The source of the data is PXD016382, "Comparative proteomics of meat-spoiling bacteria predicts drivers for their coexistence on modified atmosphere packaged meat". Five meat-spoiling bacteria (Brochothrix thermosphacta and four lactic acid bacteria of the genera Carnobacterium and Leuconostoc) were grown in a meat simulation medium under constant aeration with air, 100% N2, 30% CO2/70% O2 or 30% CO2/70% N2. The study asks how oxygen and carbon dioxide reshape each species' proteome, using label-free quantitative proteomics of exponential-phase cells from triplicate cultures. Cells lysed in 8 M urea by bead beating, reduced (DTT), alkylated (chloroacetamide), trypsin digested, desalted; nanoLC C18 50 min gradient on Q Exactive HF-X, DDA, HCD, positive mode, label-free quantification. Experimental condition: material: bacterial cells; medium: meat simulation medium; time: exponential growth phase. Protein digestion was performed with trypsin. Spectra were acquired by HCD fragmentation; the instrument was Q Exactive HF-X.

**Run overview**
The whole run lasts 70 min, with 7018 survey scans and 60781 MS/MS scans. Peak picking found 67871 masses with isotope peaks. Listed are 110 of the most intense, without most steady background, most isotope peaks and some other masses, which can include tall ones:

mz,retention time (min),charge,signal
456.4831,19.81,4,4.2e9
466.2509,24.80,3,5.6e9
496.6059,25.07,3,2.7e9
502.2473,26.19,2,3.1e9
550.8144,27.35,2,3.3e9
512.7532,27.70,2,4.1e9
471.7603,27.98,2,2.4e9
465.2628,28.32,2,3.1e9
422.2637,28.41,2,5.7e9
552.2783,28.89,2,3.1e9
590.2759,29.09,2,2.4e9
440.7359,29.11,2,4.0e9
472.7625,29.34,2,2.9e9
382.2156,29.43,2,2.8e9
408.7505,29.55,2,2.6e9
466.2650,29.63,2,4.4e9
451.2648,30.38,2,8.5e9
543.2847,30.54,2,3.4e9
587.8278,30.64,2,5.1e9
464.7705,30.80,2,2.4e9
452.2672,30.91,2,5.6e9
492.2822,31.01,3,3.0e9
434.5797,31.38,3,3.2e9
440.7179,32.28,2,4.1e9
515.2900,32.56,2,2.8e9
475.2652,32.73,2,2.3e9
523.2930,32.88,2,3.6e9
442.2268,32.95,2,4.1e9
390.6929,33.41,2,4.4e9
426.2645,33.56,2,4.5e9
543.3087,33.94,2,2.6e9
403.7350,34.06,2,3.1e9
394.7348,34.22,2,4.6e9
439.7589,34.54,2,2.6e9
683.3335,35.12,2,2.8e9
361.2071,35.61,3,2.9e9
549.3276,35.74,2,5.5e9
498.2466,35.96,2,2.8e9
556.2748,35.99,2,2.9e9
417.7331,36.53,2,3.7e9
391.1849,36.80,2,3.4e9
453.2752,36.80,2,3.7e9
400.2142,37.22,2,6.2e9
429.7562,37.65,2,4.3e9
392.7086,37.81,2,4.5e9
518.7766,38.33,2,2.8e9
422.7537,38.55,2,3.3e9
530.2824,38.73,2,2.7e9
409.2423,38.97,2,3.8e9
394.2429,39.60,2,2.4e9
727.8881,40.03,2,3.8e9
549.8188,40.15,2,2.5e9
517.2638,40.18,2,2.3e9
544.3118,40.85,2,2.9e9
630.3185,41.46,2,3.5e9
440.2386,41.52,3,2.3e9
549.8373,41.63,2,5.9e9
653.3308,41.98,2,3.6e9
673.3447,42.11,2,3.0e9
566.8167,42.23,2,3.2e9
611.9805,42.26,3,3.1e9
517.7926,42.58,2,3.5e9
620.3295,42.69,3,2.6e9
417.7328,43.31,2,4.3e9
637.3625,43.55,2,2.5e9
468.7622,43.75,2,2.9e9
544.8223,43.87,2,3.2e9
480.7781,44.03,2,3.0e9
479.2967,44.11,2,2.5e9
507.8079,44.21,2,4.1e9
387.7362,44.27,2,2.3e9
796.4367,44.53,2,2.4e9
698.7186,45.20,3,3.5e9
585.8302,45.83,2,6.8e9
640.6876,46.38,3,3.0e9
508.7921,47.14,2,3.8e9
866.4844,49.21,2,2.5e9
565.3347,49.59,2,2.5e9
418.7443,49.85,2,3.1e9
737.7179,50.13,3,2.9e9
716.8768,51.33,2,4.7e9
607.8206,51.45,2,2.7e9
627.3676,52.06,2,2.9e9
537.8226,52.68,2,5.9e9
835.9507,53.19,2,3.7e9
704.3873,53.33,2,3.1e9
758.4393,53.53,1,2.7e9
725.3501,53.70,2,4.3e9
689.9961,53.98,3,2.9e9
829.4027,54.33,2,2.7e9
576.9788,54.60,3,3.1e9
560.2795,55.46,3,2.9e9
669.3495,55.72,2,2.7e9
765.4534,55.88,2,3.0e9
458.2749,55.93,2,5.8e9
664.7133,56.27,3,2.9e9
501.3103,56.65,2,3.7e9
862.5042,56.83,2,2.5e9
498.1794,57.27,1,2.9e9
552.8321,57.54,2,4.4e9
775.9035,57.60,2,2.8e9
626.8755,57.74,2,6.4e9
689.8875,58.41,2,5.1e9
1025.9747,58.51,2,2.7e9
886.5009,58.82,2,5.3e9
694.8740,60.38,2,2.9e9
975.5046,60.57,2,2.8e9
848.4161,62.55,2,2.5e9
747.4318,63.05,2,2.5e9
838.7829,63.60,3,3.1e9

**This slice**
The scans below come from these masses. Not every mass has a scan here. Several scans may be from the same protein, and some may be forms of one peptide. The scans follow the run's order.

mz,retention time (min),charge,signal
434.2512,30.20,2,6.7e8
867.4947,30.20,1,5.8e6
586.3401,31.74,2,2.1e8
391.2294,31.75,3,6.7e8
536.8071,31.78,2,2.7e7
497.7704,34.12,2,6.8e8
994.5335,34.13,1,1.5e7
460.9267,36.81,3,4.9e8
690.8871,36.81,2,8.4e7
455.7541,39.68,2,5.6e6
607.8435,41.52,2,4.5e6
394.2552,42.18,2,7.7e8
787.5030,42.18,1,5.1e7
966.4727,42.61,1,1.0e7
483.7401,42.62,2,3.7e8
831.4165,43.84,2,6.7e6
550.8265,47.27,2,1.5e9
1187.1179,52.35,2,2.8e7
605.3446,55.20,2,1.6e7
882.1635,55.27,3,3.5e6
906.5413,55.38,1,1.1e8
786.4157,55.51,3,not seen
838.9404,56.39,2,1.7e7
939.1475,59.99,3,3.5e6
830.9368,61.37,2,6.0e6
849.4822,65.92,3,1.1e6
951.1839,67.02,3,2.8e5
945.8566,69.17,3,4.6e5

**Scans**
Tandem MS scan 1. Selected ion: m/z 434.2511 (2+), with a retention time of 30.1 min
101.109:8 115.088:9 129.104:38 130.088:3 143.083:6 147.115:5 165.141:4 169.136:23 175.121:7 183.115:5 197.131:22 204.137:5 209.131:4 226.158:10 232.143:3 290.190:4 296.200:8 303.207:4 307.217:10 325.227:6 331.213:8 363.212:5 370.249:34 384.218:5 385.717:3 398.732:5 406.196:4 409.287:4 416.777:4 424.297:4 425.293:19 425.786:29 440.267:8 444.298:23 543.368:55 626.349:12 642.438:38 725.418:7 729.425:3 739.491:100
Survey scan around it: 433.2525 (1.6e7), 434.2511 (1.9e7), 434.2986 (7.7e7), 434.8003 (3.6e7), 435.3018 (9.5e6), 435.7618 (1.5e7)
Peaks accounted for: 147.115 y1, 303.207 y3, 440.267 y4, 626.349 y5, 725.418 y6, 363.212 y6++, 398.732 y7++, 143.083 b2, 129.104 y1-H2O, 130.088 y1-NH3, 115.088 a2, 101.109 immonium K
Best candidate: AAVWHGVK, fairly confident
Likely co-fragmented peptide: KPVVIVGR, 2+, precursor 434.30. Ions: 175.121 y1, 226.158 b2, 232.143 y2, 325.227 b3, 331.213 y3, 424.297 b4, 444.298 y4, 543.368 y5, 642.438 y6, 739.491 y7

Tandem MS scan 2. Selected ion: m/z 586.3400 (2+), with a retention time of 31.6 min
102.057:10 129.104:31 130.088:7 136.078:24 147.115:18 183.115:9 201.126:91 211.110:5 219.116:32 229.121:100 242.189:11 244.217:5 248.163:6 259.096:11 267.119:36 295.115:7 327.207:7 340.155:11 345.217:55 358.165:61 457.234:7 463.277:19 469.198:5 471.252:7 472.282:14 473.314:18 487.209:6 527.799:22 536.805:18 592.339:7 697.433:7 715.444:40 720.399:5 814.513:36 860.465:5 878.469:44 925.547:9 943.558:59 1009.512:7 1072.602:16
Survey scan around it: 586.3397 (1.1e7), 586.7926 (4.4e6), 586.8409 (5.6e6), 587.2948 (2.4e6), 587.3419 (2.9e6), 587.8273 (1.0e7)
Peaks accounted for: 147.115 y1, 248.163 y2, 345.217 y3, 473.314 y4, 715.444 y6, 814.513 y7, 943.558 y8, 472.282 y8++, 1072.602 y9, 536.805 y9++, 229.121 b2, 358.165 b3, 457.234 b4, 129.104 y1-H2O, 130.088 y1-NH3, 327.207 y3-H2O, 697.433 y6-H2O, 925.547 y8-H2O, 463.277 y8-H2O++, 527.799 y9-H2O++, 211.110 b2-H2O, 340.155 b3-H2O, 201.126 a2, 242.189 int(LK), 259.096 int(EE), 471.252 int(EVEL), 487.209 int(EEVE), 102.057 immonium E
Best candidate: VEEVELKPTK, confident
Likely co-fragmented peptide: YMGTQSTSGLK, 2+, precursor 586.79. Ions: 295.115 b2, 592.339 y6, 720.399 y7, 878.469 y9, 1009.512 y10

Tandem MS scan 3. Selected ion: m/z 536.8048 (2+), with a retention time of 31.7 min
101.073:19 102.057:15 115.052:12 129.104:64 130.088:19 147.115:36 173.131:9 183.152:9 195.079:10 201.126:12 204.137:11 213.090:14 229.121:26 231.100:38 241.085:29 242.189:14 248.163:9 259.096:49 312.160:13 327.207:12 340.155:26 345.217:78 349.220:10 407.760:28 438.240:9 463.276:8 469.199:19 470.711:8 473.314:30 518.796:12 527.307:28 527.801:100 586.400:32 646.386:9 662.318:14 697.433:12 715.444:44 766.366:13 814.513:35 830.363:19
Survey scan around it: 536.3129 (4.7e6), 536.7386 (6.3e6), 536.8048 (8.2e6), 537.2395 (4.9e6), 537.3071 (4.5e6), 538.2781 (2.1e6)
Relative to scan 2, this peptide measures about 99.07 Da lighter. Shared peaks include that scan's y1, y2, y3, y4, y6 and y7. Shifted by that mass: that scan's b3 to 259.096 (b2 here).
Peaks accounted for: 147.115 y1, 248.163 y2, 345.217 y3, 473.314 y4, 586.400 y5, 715.444 y6, 814.513 y7, 407.760 y7++, 259.096 b2, 129.104 y1-H2O, 130.088 y1-NH3, 327.207 y3-H2O, 697.433 y6-H2O, 349.220 y6-H2O++, 463.276 y8-H2O++, 241.085 b2-H2O, 340.155 b3-H2O, 469.199 b4-H2O, 102.057 a1, 231.100 a2, 527.801 prec-H2O++, 201.126 int(EV-CO), 229.121 int(EV), 242.189 int(LK)
Best candidate: EEVELKPTK, confident

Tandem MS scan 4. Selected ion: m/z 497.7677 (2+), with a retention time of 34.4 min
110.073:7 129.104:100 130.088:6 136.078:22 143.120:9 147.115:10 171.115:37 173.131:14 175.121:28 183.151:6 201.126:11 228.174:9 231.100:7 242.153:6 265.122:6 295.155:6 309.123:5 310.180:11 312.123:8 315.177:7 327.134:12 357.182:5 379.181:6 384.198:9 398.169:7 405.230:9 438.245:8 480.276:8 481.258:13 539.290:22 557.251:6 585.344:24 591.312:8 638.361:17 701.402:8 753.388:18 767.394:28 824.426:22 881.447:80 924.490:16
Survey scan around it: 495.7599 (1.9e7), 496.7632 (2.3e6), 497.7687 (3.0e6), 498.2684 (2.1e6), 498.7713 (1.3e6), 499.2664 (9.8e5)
Peaks accounted for: 147.115 y1, 310.180 y2, 438.245 y3, 539.290 y4, 638.361 y5, 753.388 y6, 824.426 y7, 881.447 y8, 171.115 b2, 242.153 b3, 357.182 b4, 129.104 y1-H2O, 130.088 y1-NH3, 143.120 a2, 173.131 int(VT-CO), 201.126 int(VT), 136.078 immonium Y
Best candidate: IGADVTQYK, fairly confident

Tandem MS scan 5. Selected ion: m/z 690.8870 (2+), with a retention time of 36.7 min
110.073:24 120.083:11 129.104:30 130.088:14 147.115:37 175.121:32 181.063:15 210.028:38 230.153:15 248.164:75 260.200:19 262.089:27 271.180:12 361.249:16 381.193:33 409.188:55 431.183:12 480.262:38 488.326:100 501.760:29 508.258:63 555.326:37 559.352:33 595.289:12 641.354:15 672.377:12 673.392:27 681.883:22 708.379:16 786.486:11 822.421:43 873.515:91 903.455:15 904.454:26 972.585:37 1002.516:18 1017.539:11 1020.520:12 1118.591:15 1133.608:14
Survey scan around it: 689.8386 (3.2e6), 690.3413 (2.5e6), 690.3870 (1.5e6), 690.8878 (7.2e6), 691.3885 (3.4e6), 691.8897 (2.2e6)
Peaks accounted for: 147.115 y1, 248.164 y2, 361.249 y3, 559.352 y5, 673.392 y6, 786.486 y7, 873.515 y8, 972.585 y9, 555.326 y10++, 641.354 y12++, 409.188 b4, 508.258 b5, 595.289 b6, 708.379 b7, 822.421 b8, 1020.520 b10, 1133.608 b11, 130.088 y1-NH3, 230.153 y2-H2O, 1002.516 b10-H2O, 501.760 b10-H2O++, 129.104 a2, 381.193 a4, 480.262 a5, 681.883 prec-H2O++, 110.073 immonium H
Best candidate: VGDHVSINPTITK, confident

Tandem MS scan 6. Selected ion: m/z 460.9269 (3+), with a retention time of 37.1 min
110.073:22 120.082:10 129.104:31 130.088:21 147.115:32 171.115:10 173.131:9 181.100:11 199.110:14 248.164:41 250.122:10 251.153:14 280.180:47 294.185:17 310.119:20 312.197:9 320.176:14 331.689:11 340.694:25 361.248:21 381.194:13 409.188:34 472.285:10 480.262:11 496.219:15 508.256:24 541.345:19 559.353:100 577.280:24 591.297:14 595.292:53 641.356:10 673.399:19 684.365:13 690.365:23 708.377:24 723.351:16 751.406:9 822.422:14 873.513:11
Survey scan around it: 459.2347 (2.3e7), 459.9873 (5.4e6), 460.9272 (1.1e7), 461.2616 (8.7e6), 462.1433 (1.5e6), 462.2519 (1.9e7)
The same neutral mass as scan 5, in a different charge state and at about the same time. Recurring here: scan 5's b8, y1, y2, y3, y5, y6, y8 and y12++.
Peaks accounted for: 147.115 y1, 248.164 y2, 361.248 y3, 559.353 y5, 280.180 y5++, 673.399 y6, 873.513 y8, 641.356 y12++, 409.188 b4, 508.256 b5, 595.292 b6, 708.377 b7, 822.422 b8, 130.088 y1-NH3, 541.345 y5-H2O, 577.280 b6-H2O, 690.365 b7-H2O, 129.104 a2, 381.194 a4, 480.262 a5, 171.115 int(PT-CO), 181.100 int(PT-H2O), 199.110 int(PT), 294.185 int(PTI-H2O), 310.119 int(GDH), 312.197 int(PTI), 110.073 immonium H
Best candidate: VGDHVSINPTITK, confident

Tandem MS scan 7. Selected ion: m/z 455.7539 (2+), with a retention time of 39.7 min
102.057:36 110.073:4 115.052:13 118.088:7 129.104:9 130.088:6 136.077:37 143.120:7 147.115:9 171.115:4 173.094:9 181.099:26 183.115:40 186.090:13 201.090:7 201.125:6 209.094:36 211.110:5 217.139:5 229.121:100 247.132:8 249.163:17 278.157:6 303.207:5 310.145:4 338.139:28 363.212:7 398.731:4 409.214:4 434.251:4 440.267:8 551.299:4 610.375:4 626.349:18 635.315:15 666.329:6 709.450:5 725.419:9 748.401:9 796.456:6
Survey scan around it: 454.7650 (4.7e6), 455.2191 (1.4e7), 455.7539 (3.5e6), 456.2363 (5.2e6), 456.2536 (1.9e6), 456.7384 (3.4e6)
Compared with scan 1, the neutral mass is about 43.01 Da heavier. Shared peaks include scan 1's y1, y3, y4, y5, y6, y6++ and y7++. Shifted by that mass: that scan's b2 to 186.090.
Peaks accounted for: 147.115 y1, 303.207 y3, 440.267 y4, 626.349 y5, 725.419 y6, 363.212 y6++, 796.456 y7, 398.731 y7++, 115.052 b1, 186.090 b2, 129.104 y1-H2O, 130.088 y1-NH3, 110.073 immonium H
Best candidate: [Carbamyl]-AAVWHGVK, fairly confident

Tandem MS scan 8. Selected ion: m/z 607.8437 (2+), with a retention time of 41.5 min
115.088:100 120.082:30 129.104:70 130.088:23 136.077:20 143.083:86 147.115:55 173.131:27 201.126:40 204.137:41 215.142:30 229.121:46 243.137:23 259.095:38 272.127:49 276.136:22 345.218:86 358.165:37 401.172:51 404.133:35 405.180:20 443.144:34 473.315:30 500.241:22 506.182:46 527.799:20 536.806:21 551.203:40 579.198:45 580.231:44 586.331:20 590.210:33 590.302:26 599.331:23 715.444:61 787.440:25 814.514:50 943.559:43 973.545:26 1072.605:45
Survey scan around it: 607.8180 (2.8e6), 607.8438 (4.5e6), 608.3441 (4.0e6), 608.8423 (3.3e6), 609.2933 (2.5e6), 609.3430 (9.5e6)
Against scan 2, this peptide measures about 43.01 Da heavier. Recurring here: scan 2's y1, y3, y4, y6, y7, y8, y9 and y9++. Shifted by that mass: that scan's b2 to 272.127, b3 to 401.172, b4 to 500.241.
Peaks accounted for: 147.115 y1, 345.218 y3, 473.315 y4, 715.444 y6, 814.514 y7, 943.559 y8, 1072.605 y9, 536.806 y9++, 143.083 b1, 272.127 b2, 401.172 b3, 500.241 b4, 129.104 y1-H2O, 130.088 y1-NH3, 527.799 y9-H2O++, 115.088 a1, 599.331 prec-NH3++, 201.126 int(EV-CO), 215.142 int(EL-CO), 229.121 int(EV), 243.137 int(EL), 259.095 int(EE), 358.165 int(EEV)
Best candidate: [Carbamyl]-VEEVELKPTK, fairly confident

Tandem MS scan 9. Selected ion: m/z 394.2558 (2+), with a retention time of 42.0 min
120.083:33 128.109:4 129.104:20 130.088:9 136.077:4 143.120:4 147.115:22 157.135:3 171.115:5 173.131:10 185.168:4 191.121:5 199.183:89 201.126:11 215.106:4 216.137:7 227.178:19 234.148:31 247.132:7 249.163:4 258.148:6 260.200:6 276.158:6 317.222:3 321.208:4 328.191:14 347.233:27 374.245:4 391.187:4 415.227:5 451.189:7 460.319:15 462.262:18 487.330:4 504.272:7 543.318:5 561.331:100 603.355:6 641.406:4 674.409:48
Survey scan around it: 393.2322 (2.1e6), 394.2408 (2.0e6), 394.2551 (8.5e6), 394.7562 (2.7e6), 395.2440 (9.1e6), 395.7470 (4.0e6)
Peaks accounted for: 147.115 y1, 234.148 y2, 347.233 y3, 462.262 y4, 561.331 y5, 227.178 b2, 129.104 y1-H2O, 130.088 y1-NH3, 216.137 y2-H2O, 543.318 y5-H2O, 199.183 a2, 173.131 int(LS-CO), 201.126 int(LS), 215.106 int(VD), 328.191 int(IVD), 415.227 int(VDLS)
Best candidate: IIVDLSK, confident

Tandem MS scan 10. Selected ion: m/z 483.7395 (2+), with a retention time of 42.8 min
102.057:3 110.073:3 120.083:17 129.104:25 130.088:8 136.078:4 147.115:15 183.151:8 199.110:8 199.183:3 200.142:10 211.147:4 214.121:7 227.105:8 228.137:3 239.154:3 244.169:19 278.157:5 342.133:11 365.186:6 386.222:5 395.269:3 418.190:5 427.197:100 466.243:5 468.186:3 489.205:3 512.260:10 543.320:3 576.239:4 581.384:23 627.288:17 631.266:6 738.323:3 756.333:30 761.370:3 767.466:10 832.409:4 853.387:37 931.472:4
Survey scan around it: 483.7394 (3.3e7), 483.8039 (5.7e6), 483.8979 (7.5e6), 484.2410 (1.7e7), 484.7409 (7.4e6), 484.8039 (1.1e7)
Peaks accounted for: 147.115 y1, 278.157 y2, 365.186 y3, 512.260 y4, 627.288 y5, 756.333 y6, 853.387 y7, 427.197 y7++, 211.147 b2, 129.104 y1-H2O, 130.088 y1-NH3, 738.323 y6-H2O, 418.190 y7-H2O++, 183.151 a2, 199.110 int(PE-CO), 227.105 int(PE), 342.133 int(PED), 489.205 int(PEDF), 576.239 int(PEDFS), 102.057 immonium E, 120.083 immonium F
Best candidate: LPEDFSMK, confident

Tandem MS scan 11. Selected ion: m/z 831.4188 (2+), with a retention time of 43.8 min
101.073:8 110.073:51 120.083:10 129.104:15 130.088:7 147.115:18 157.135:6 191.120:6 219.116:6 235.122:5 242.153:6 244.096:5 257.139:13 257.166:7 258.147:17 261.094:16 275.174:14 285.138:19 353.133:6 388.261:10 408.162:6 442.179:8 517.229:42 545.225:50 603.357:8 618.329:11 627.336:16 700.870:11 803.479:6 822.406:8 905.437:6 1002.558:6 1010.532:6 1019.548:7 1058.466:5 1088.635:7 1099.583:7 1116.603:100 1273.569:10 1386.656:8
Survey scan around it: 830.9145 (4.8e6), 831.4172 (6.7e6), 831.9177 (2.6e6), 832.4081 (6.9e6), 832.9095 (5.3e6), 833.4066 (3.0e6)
Peaks accounted for: no ion series assigned
Best candidate: unidentified

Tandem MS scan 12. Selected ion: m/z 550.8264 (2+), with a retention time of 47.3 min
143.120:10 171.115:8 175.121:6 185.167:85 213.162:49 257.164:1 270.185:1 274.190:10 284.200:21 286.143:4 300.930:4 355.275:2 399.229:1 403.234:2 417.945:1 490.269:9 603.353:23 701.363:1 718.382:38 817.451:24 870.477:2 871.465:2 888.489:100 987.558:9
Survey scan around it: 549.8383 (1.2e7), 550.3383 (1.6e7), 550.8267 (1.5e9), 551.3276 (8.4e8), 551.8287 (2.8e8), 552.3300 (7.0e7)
Peaks accounted for: 175.121 y1, 274.190 y2, 403.234 y3, 490.269 y4, 603.353 y5, 718.382 y6, 817.451 y7, 888.489 y8, 987.558 y9, 213.162 b2, 284.200 b3, 257.164 y2-NH3, 870.477 y8-H2O, 871.465 y8-NH3, 185.167 a2, 143.120 int(VA-CO), 171.115 int(VA), 270.185 int(VAV), 286.143 int(AVD), 399.229 int(AVDL)
Best candidate: IVAVDLSEVR, confident

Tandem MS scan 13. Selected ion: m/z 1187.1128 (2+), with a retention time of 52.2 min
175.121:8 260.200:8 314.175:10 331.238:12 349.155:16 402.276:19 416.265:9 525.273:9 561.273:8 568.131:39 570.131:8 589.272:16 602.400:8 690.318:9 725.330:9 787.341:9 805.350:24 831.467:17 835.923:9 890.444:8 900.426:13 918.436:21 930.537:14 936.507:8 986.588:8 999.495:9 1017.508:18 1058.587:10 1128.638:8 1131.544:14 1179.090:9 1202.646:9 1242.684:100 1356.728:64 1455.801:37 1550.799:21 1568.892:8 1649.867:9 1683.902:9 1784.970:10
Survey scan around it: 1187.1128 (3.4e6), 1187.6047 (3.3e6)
Peaks accounted for: 260.200 y2, 331.238 y3, 402.276 y4, 602.400 y6, 831.467 y8, 930.537 y9, 1242.684 y12, 1356.728 y13, 1455.801 y14, 1568.892 y15, 1683.902 y16, 1784.970 y17, 314.175 b3, 589.272 b6, 690.318 b7, 805.350 b8, 918.436 b9, 1017.508 b10, 1131.544 b11, 525.273 b6-CH4SO, 787.341 b8-H2O, 900.426 b9-H2O, 999.495 b10-H2O, 890.444 a9
Best candidate: ALEM[Oxidation]GATDIVNPSQVNDTVAAIK, confident
Likely co-fragmented peptide: GYQVNYVSNFTDVDDKIIQR, 2+, precursor 1187.61. Ions: 175.121 y1, 349.155 b3, 416.265 y3, 725.330 b6, 1202.646 y10, 1550.799 y13, 1649.867 y14

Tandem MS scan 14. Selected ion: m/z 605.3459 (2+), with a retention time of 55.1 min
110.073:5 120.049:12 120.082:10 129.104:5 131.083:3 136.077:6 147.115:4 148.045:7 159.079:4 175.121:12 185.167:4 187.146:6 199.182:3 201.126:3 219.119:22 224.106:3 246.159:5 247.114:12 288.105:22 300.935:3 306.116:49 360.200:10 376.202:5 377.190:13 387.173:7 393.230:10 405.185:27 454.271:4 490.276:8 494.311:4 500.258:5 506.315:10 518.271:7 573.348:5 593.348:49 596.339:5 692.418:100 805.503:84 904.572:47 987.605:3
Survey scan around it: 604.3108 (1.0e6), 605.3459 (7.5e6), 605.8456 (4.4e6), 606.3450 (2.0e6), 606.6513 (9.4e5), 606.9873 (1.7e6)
Peaks accounted for: 175.121 y1, 246.159 y2, 393.230 y3, 506.315 y4, 593.348 y5, 692.418 y6, 805.503 y7, 904.572 y8, 159.079 b2, 306.116 b3, 405.185 b4, 518.271 b5, 376.202 y3-NH3, 987.605 y9-CH4SO, 288.105 b3-H2O, 387.173 b4-H2O, 454.271 b5-CH4SO, 500.258 b5-H2O, 131.083 a2, 377.190 a4, 490.276 a5, 573.348 prec-CH4SO++, 596.339 prec-H2O++, 201.126 int(SI), 219.119 int(M[Oxidation]V-CO), 247.114 int(M[Oxidation]V), 360.200 int(M[Oxidation]VI), 120.082 immonium F
Best candidate: GTM[Oxidation]VIVSIFAR, confident

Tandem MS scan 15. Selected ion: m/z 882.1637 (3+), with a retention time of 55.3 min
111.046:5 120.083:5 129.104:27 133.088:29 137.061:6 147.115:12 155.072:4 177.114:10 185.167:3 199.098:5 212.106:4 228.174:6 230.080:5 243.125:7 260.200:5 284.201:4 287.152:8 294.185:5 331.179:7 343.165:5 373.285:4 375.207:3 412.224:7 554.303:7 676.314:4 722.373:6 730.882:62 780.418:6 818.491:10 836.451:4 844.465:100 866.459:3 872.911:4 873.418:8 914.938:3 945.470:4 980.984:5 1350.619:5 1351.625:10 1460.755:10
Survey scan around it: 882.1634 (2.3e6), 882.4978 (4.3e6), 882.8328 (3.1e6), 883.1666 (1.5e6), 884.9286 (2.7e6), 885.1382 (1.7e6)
Peaks accounted for: no ion series assigned
Best candidate: no confident match

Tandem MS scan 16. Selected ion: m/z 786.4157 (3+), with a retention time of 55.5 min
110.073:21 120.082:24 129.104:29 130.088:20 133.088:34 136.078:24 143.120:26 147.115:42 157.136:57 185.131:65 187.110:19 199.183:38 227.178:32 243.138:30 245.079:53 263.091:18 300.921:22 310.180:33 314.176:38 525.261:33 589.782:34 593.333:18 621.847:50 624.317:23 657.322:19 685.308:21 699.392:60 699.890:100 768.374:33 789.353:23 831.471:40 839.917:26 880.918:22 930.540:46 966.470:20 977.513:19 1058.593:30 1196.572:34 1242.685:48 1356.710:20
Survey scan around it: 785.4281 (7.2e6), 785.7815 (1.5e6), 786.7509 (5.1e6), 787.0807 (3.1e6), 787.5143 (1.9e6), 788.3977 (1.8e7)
Relative to scan 13, this peptide measures about 15.99 Da lighter. The peaks in common include that scan's b3, y8, y9 and y12. Moved by the same mass: scan 13's b8 to 789.353.
Peaks accounted for: 147.115 y1, 831.471 y8, 930.540 y9, 1058.593 y10, 1242.685 y12, 621.847 y12++, 185.131 b2, 314.176 b3, 789.353 b8, 129.104 y1-H2O, 130.088 y1-NH3, 157.136 a2, 243.138 int(LE)
Best candidate: ALEMGATDIVNPSQVNDTVAAIK, fairly confident

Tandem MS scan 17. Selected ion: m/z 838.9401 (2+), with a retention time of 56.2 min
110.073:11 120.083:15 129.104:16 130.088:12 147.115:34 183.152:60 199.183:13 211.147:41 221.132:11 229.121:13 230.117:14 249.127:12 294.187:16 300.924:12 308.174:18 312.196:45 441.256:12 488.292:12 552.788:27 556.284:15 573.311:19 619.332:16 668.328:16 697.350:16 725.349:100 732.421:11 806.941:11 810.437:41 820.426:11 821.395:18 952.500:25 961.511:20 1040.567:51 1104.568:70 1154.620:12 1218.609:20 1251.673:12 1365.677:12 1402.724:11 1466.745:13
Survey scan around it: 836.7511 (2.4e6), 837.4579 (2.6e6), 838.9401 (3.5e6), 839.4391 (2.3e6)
Peaks accounted for: 147.115 y1, 488.292 y5, 619.332 y6, 732.421 y7, 1104.568 y10, 552.788 y10++, 1218.609 y11, 1365.677 y12, 211.147 b2, 312.196 b3, 573.311 b5, 129.104 y1-H2O, 130.088 y1-NH3, 1040.567 y10-CH4SO, 1154.620 y11-CH4SO, 1402.724 y13-CH4SO, 725.349 y13-NH3++, 294.187 b3-H2O, 441.256 b4-H2O, 556.284 b5-NH3, 183.152 a2, 806.941 prec-CH4SO++, 221.132 int(TF-CO), 249.127 int(TF), 120.083 immonium F
Best candidate: PITFNPM[Oxidation]QLMNAGVK, confident

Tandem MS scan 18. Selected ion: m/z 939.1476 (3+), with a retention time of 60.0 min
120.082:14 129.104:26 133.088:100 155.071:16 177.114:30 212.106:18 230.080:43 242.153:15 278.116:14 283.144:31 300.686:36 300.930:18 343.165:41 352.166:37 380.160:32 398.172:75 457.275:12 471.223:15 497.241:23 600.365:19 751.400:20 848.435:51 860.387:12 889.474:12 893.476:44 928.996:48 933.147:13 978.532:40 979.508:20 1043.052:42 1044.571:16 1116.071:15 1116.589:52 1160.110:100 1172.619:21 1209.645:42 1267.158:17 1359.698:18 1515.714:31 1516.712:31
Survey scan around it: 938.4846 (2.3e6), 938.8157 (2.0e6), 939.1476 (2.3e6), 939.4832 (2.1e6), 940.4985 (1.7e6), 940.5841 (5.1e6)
Peaks accounted for: 600.365 y5, 300.686 y5++, 751.400 y13++, 893.476 y16++, 928.996 y17++, 978.532 y18++, 1043.052 y19++, 1116.589 y20++, 1160.110 y21++, 1209.645 y22++, 1267.158 y23++, 1359.698 y26++, 212.106 b3, 283.144 b4, 398.172 b5, 497.241 b6, 860.387 b9, 380.160 b5-H2O, 933.147 prec-H2O+++, 343.165 int(GADV), 120.082 immonium F
Best candidate: PGGADVSFEVAGVQPTFEQAIDATRPR, fairly confident

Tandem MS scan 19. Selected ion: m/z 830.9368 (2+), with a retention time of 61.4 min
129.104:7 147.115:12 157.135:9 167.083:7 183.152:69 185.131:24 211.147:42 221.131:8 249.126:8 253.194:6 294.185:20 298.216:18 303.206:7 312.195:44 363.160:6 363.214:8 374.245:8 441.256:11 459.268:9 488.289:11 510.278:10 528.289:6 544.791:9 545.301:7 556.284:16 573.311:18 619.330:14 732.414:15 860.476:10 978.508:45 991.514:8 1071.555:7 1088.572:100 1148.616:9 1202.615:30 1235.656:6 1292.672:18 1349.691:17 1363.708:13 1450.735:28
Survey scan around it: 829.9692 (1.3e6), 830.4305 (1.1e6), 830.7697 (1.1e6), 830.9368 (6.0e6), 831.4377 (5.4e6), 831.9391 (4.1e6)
Compared with scan 17, this peptide measures about 16.01 Da lighter. Recurring here: scan 17's b2, b3, b5, y1, y5, y6 and y7. Shifted by that mass, divided by the ion's charge: scan 17's y10 to 1088.572, y10++ to 544.791, y11 to 1202.615, y12 to 1349.691.
Peaks accounted for: 147.115 y1, 303.206 y3, 374.245 y4, 488.289 y5, 619.330 y6, 732.414 y7, 860.476 y8, 991.514 y9, 1088.572 y10, 544.791 y10++, 1202.615 y11, 1349.691 y12, 1450.735 y13, 211.147 b2, 312.195 b3, 459.268 b4, 573.311 b5, 129.104 y1-H2O, 294.185 b3-H2O, 441.256 b4-H2O, 556.284 b5-NH3, 183.152 a2, 221.131 int(TF-CO), 249.126 int(TF)
Best candidate: PITFNPMQLMNAGVK, confident

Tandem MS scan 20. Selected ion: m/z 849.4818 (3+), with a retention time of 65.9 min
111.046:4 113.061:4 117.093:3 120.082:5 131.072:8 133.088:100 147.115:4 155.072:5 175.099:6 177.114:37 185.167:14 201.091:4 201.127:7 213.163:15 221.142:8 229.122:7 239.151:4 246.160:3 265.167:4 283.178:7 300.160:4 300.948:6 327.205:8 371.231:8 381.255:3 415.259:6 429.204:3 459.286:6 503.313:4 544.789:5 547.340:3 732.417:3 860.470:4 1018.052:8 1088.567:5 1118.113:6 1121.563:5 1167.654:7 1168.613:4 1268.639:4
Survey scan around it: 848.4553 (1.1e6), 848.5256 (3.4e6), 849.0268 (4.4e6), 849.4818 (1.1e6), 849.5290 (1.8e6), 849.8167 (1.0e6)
Relative to scan 19, the neutral mass is about 885.56 Da heavier. Recurring here: scan 19's y1, y7, y8, y10 and y10++.
Peaks accounted for: 147.115 y1, 732.417 y7, 860.470 y8, 1088.567 y10, 544.789 y10++, 1018.052 y18++, 1118.113 y20++, 1167.654 y21++, 213.163 b2, 381.255 b4-H2O, 185.167 a2, 120.082 immonium F
Best candidate: VIVSIFARPITFNPMQLMNAGVK, fairly confident

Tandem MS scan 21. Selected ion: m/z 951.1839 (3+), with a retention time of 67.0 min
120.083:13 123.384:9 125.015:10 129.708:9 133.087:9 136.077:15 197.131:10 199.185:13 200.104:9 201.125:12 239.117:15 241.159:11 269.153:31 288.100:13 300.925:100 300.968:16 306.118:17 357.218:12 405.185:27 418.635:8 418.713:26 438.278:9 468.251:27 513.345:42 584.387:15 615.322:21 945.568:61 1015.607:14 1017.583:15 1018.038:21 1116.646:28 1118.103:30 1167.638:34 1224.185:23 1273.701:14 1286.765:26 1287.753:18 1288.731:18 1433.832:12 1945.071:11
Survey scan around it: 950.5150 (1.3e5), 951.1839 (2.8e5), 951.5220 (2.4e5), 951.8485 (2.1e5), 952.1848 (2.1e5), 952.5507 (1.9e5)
Against scan 20, the neutral mass is about 305.11 Da heavier. Recurring here: that scan's y18++, y20++ and y21++.
Peaks accounted for: 1018.038 y18++, 1118.103 y20++, 1167.638 y21++, 1224.185 y22++, 1273.701 y23++, 306.118 b3, 405.185 b4, 1288.731 b12, 357.218 y4-NH3, 288.100 b3-H2O, 120.083 immonium F
Best candidate: GTM[Oxidation]VIVSIFARPITFNPMQLMNAGVK, tentative

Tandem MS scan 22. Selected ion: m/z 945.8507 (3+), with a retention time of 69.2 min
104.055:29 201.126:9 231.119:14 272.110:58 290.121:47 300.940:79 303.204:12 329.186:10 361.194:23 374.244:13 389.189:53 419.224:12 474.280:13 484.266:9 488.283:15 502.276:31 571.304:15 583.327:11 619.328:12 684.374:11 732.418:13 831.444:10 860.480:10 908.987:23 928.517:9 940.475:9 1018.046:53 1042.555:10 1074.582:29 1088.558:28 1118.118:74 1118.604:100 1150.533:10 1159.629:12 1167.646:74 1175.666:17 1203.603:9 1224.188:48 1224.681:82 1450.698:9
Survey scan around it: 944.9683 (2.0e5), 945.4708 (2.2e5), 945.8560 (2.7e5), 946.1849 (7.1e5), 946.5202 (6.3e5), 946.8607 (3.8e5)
Compared with scan 20, the neutral mass is about 289.11 Da heavier. The peaks in common include scan 20's y7, y8, y10, y18++, y20++ and y21++. Moved by the same mass: that scan's b2 to 502.276 (b5 here).
Peaks accounted for: 303.204 y3, 374.244 y4, 488.283 y5, 619.328 y6, 732.418 y7, 860.480 y8, 1088.558 y10, 1450.698 y13, 908.987 y16++, 1018.046 y18++, 1074.582 y19++, 1118.118 y20++, 1167.646 y21++, 1224.188 y22++, 290.121 b3, 389.189 b4, 502.276 b5, 1175.666 b11, 272.110 b3-H2O, 484.266 b5-H2O, 583.327 b6-H2O, 361.194 a4, 474.280 a5, 201.126 int(SI), 231.119 int(MV), 104.055 immonium M, 1224.681 y22++ M+1
Best candidate: GTMVIVSIFARPITFNPMQLMNAGVK, confident

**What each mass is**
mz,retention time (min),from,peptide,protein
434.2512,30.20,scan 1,AAVWHGVK,"2,3-butanediol dehydrogenase (A0AB35G017)"
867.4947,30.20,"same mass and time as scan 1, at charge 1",AAVWHGVK,"2,3-butanediol dehydrogenase (A0AB35G017)"
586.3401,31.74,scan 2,VEEVELKPTK,"2,3-butanediol dehydrogenase (A0AB35G017)"
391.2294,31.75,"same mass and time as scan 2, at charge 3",VEEVELKPTK,"2,3-butanediol dehydrogenase (A0AB35G017)"
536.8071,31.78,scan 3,EEVELKPTK,"2,3-butanediol dehydrogenase (A0AB35G017)"
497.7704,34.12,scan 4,IGADVTQYK,"2,3-butanediol dehydrogenase (A0AB35G017)"
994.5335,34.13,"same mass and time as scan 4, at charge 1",IGADVTQYK,"2,3-butanediol dehydrogenase (A0AB35G017)"
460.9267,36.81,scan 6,VGDHVSINPTITK,"2,3-butanediol dehydrogenase (A0AB35G017)"
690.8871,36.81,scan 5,VGDHVSINPTITK,"2,3-butanediol dehydrogenase (A0AB35G017)"
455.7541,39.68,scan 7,[Carbamyl]-AAVWHGVK,"2,3-butanediol dehydrogenase (A0AB35G017)"
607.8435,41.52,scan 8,[Carbamyl]-VEEVELKPTK,"2,3-butanediol dehydrogenase (A0AB35G017)"
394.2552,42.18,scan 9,IIVDLSK,"a variant or close relative of 2,3-butanediol dehydrogenase (A0AB35G017)"
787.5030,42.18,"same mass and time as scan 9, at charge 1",IIVDLSK,"a variant or close relative of 2,3-butanediol dehydrogenase (A0AB35G017)"
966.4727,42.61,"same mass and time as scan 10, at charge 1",LPEDFSMK,"2,3-butanediol dehydrogenase (A0AB35G017)"
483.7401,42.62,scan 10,LPEDFSMK,"2,3-butanediol dehydrogenase (A0AB35G017)"
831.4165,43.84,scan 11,unknown,-
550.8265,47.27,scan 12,IVAVDLSEVR,"2,3-butanediol dehydrogenase (A0AB35G017)"
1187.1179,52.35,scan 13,ALEM[Oxidation]GATDIVNPSQVNDTVAAIK,"2,3-butanediol dehydrogenase (A0AB35G017)"
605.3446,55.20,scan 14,GTM[Oxidation]VIVSIFAR,"2,3-butanediol dehydrogenase (A0AB35G017)"
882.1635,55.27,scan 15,unknown,-
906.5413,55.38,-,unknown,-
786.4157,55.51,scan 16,ALEMGATDIVNPSQVNDTVAAIK,"2,3-butanediol dehydrogenase (A0AB35G017)"
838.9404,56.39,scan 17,PITFNPM[Oxidation]QLMNAGVK,"2,3-butanediol dehydrogenase (A0AB35G017)"
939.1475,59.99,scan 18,PGGADVSFEVAGVQPTFEQAIDATRPR,"2,3-butanediol dehydrogenase (A0AB35G017)"
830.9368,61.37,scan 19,PITFNPMQLMNAGVK,"2,3-butanediol dehydrogenase (A0AB35G017)"
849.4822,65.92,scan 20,VIVSIFARPITFNPMQLMNAGVK,"2,3-butanediol dehydrogenase (A0AB35G017)"
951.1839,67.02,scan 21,GTM[Oxidation]VIVSIFARPITFNPMQLMNAGVK (uncertain),"2,3-butanediol dehydrogenase (A0AB35G017), if the peptide is right"
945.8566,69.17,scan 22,GTMVIVSIFARPITFNPMQLMNAGVK,"2,3-butanediol dehydrogenase (A0AB35G017)"

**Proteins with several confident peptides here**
- Scans 1, 2, 3, 4, 5, 6, 7, 8, 9, 10, 12, 13, 14, 16, 17, 18, 19, 20 and 22: 14 peptides of 2,3-butanediol dehydrogenase (KII88_05910, A0AB35G017) or of its close relatives. Scan 21 may belong here too.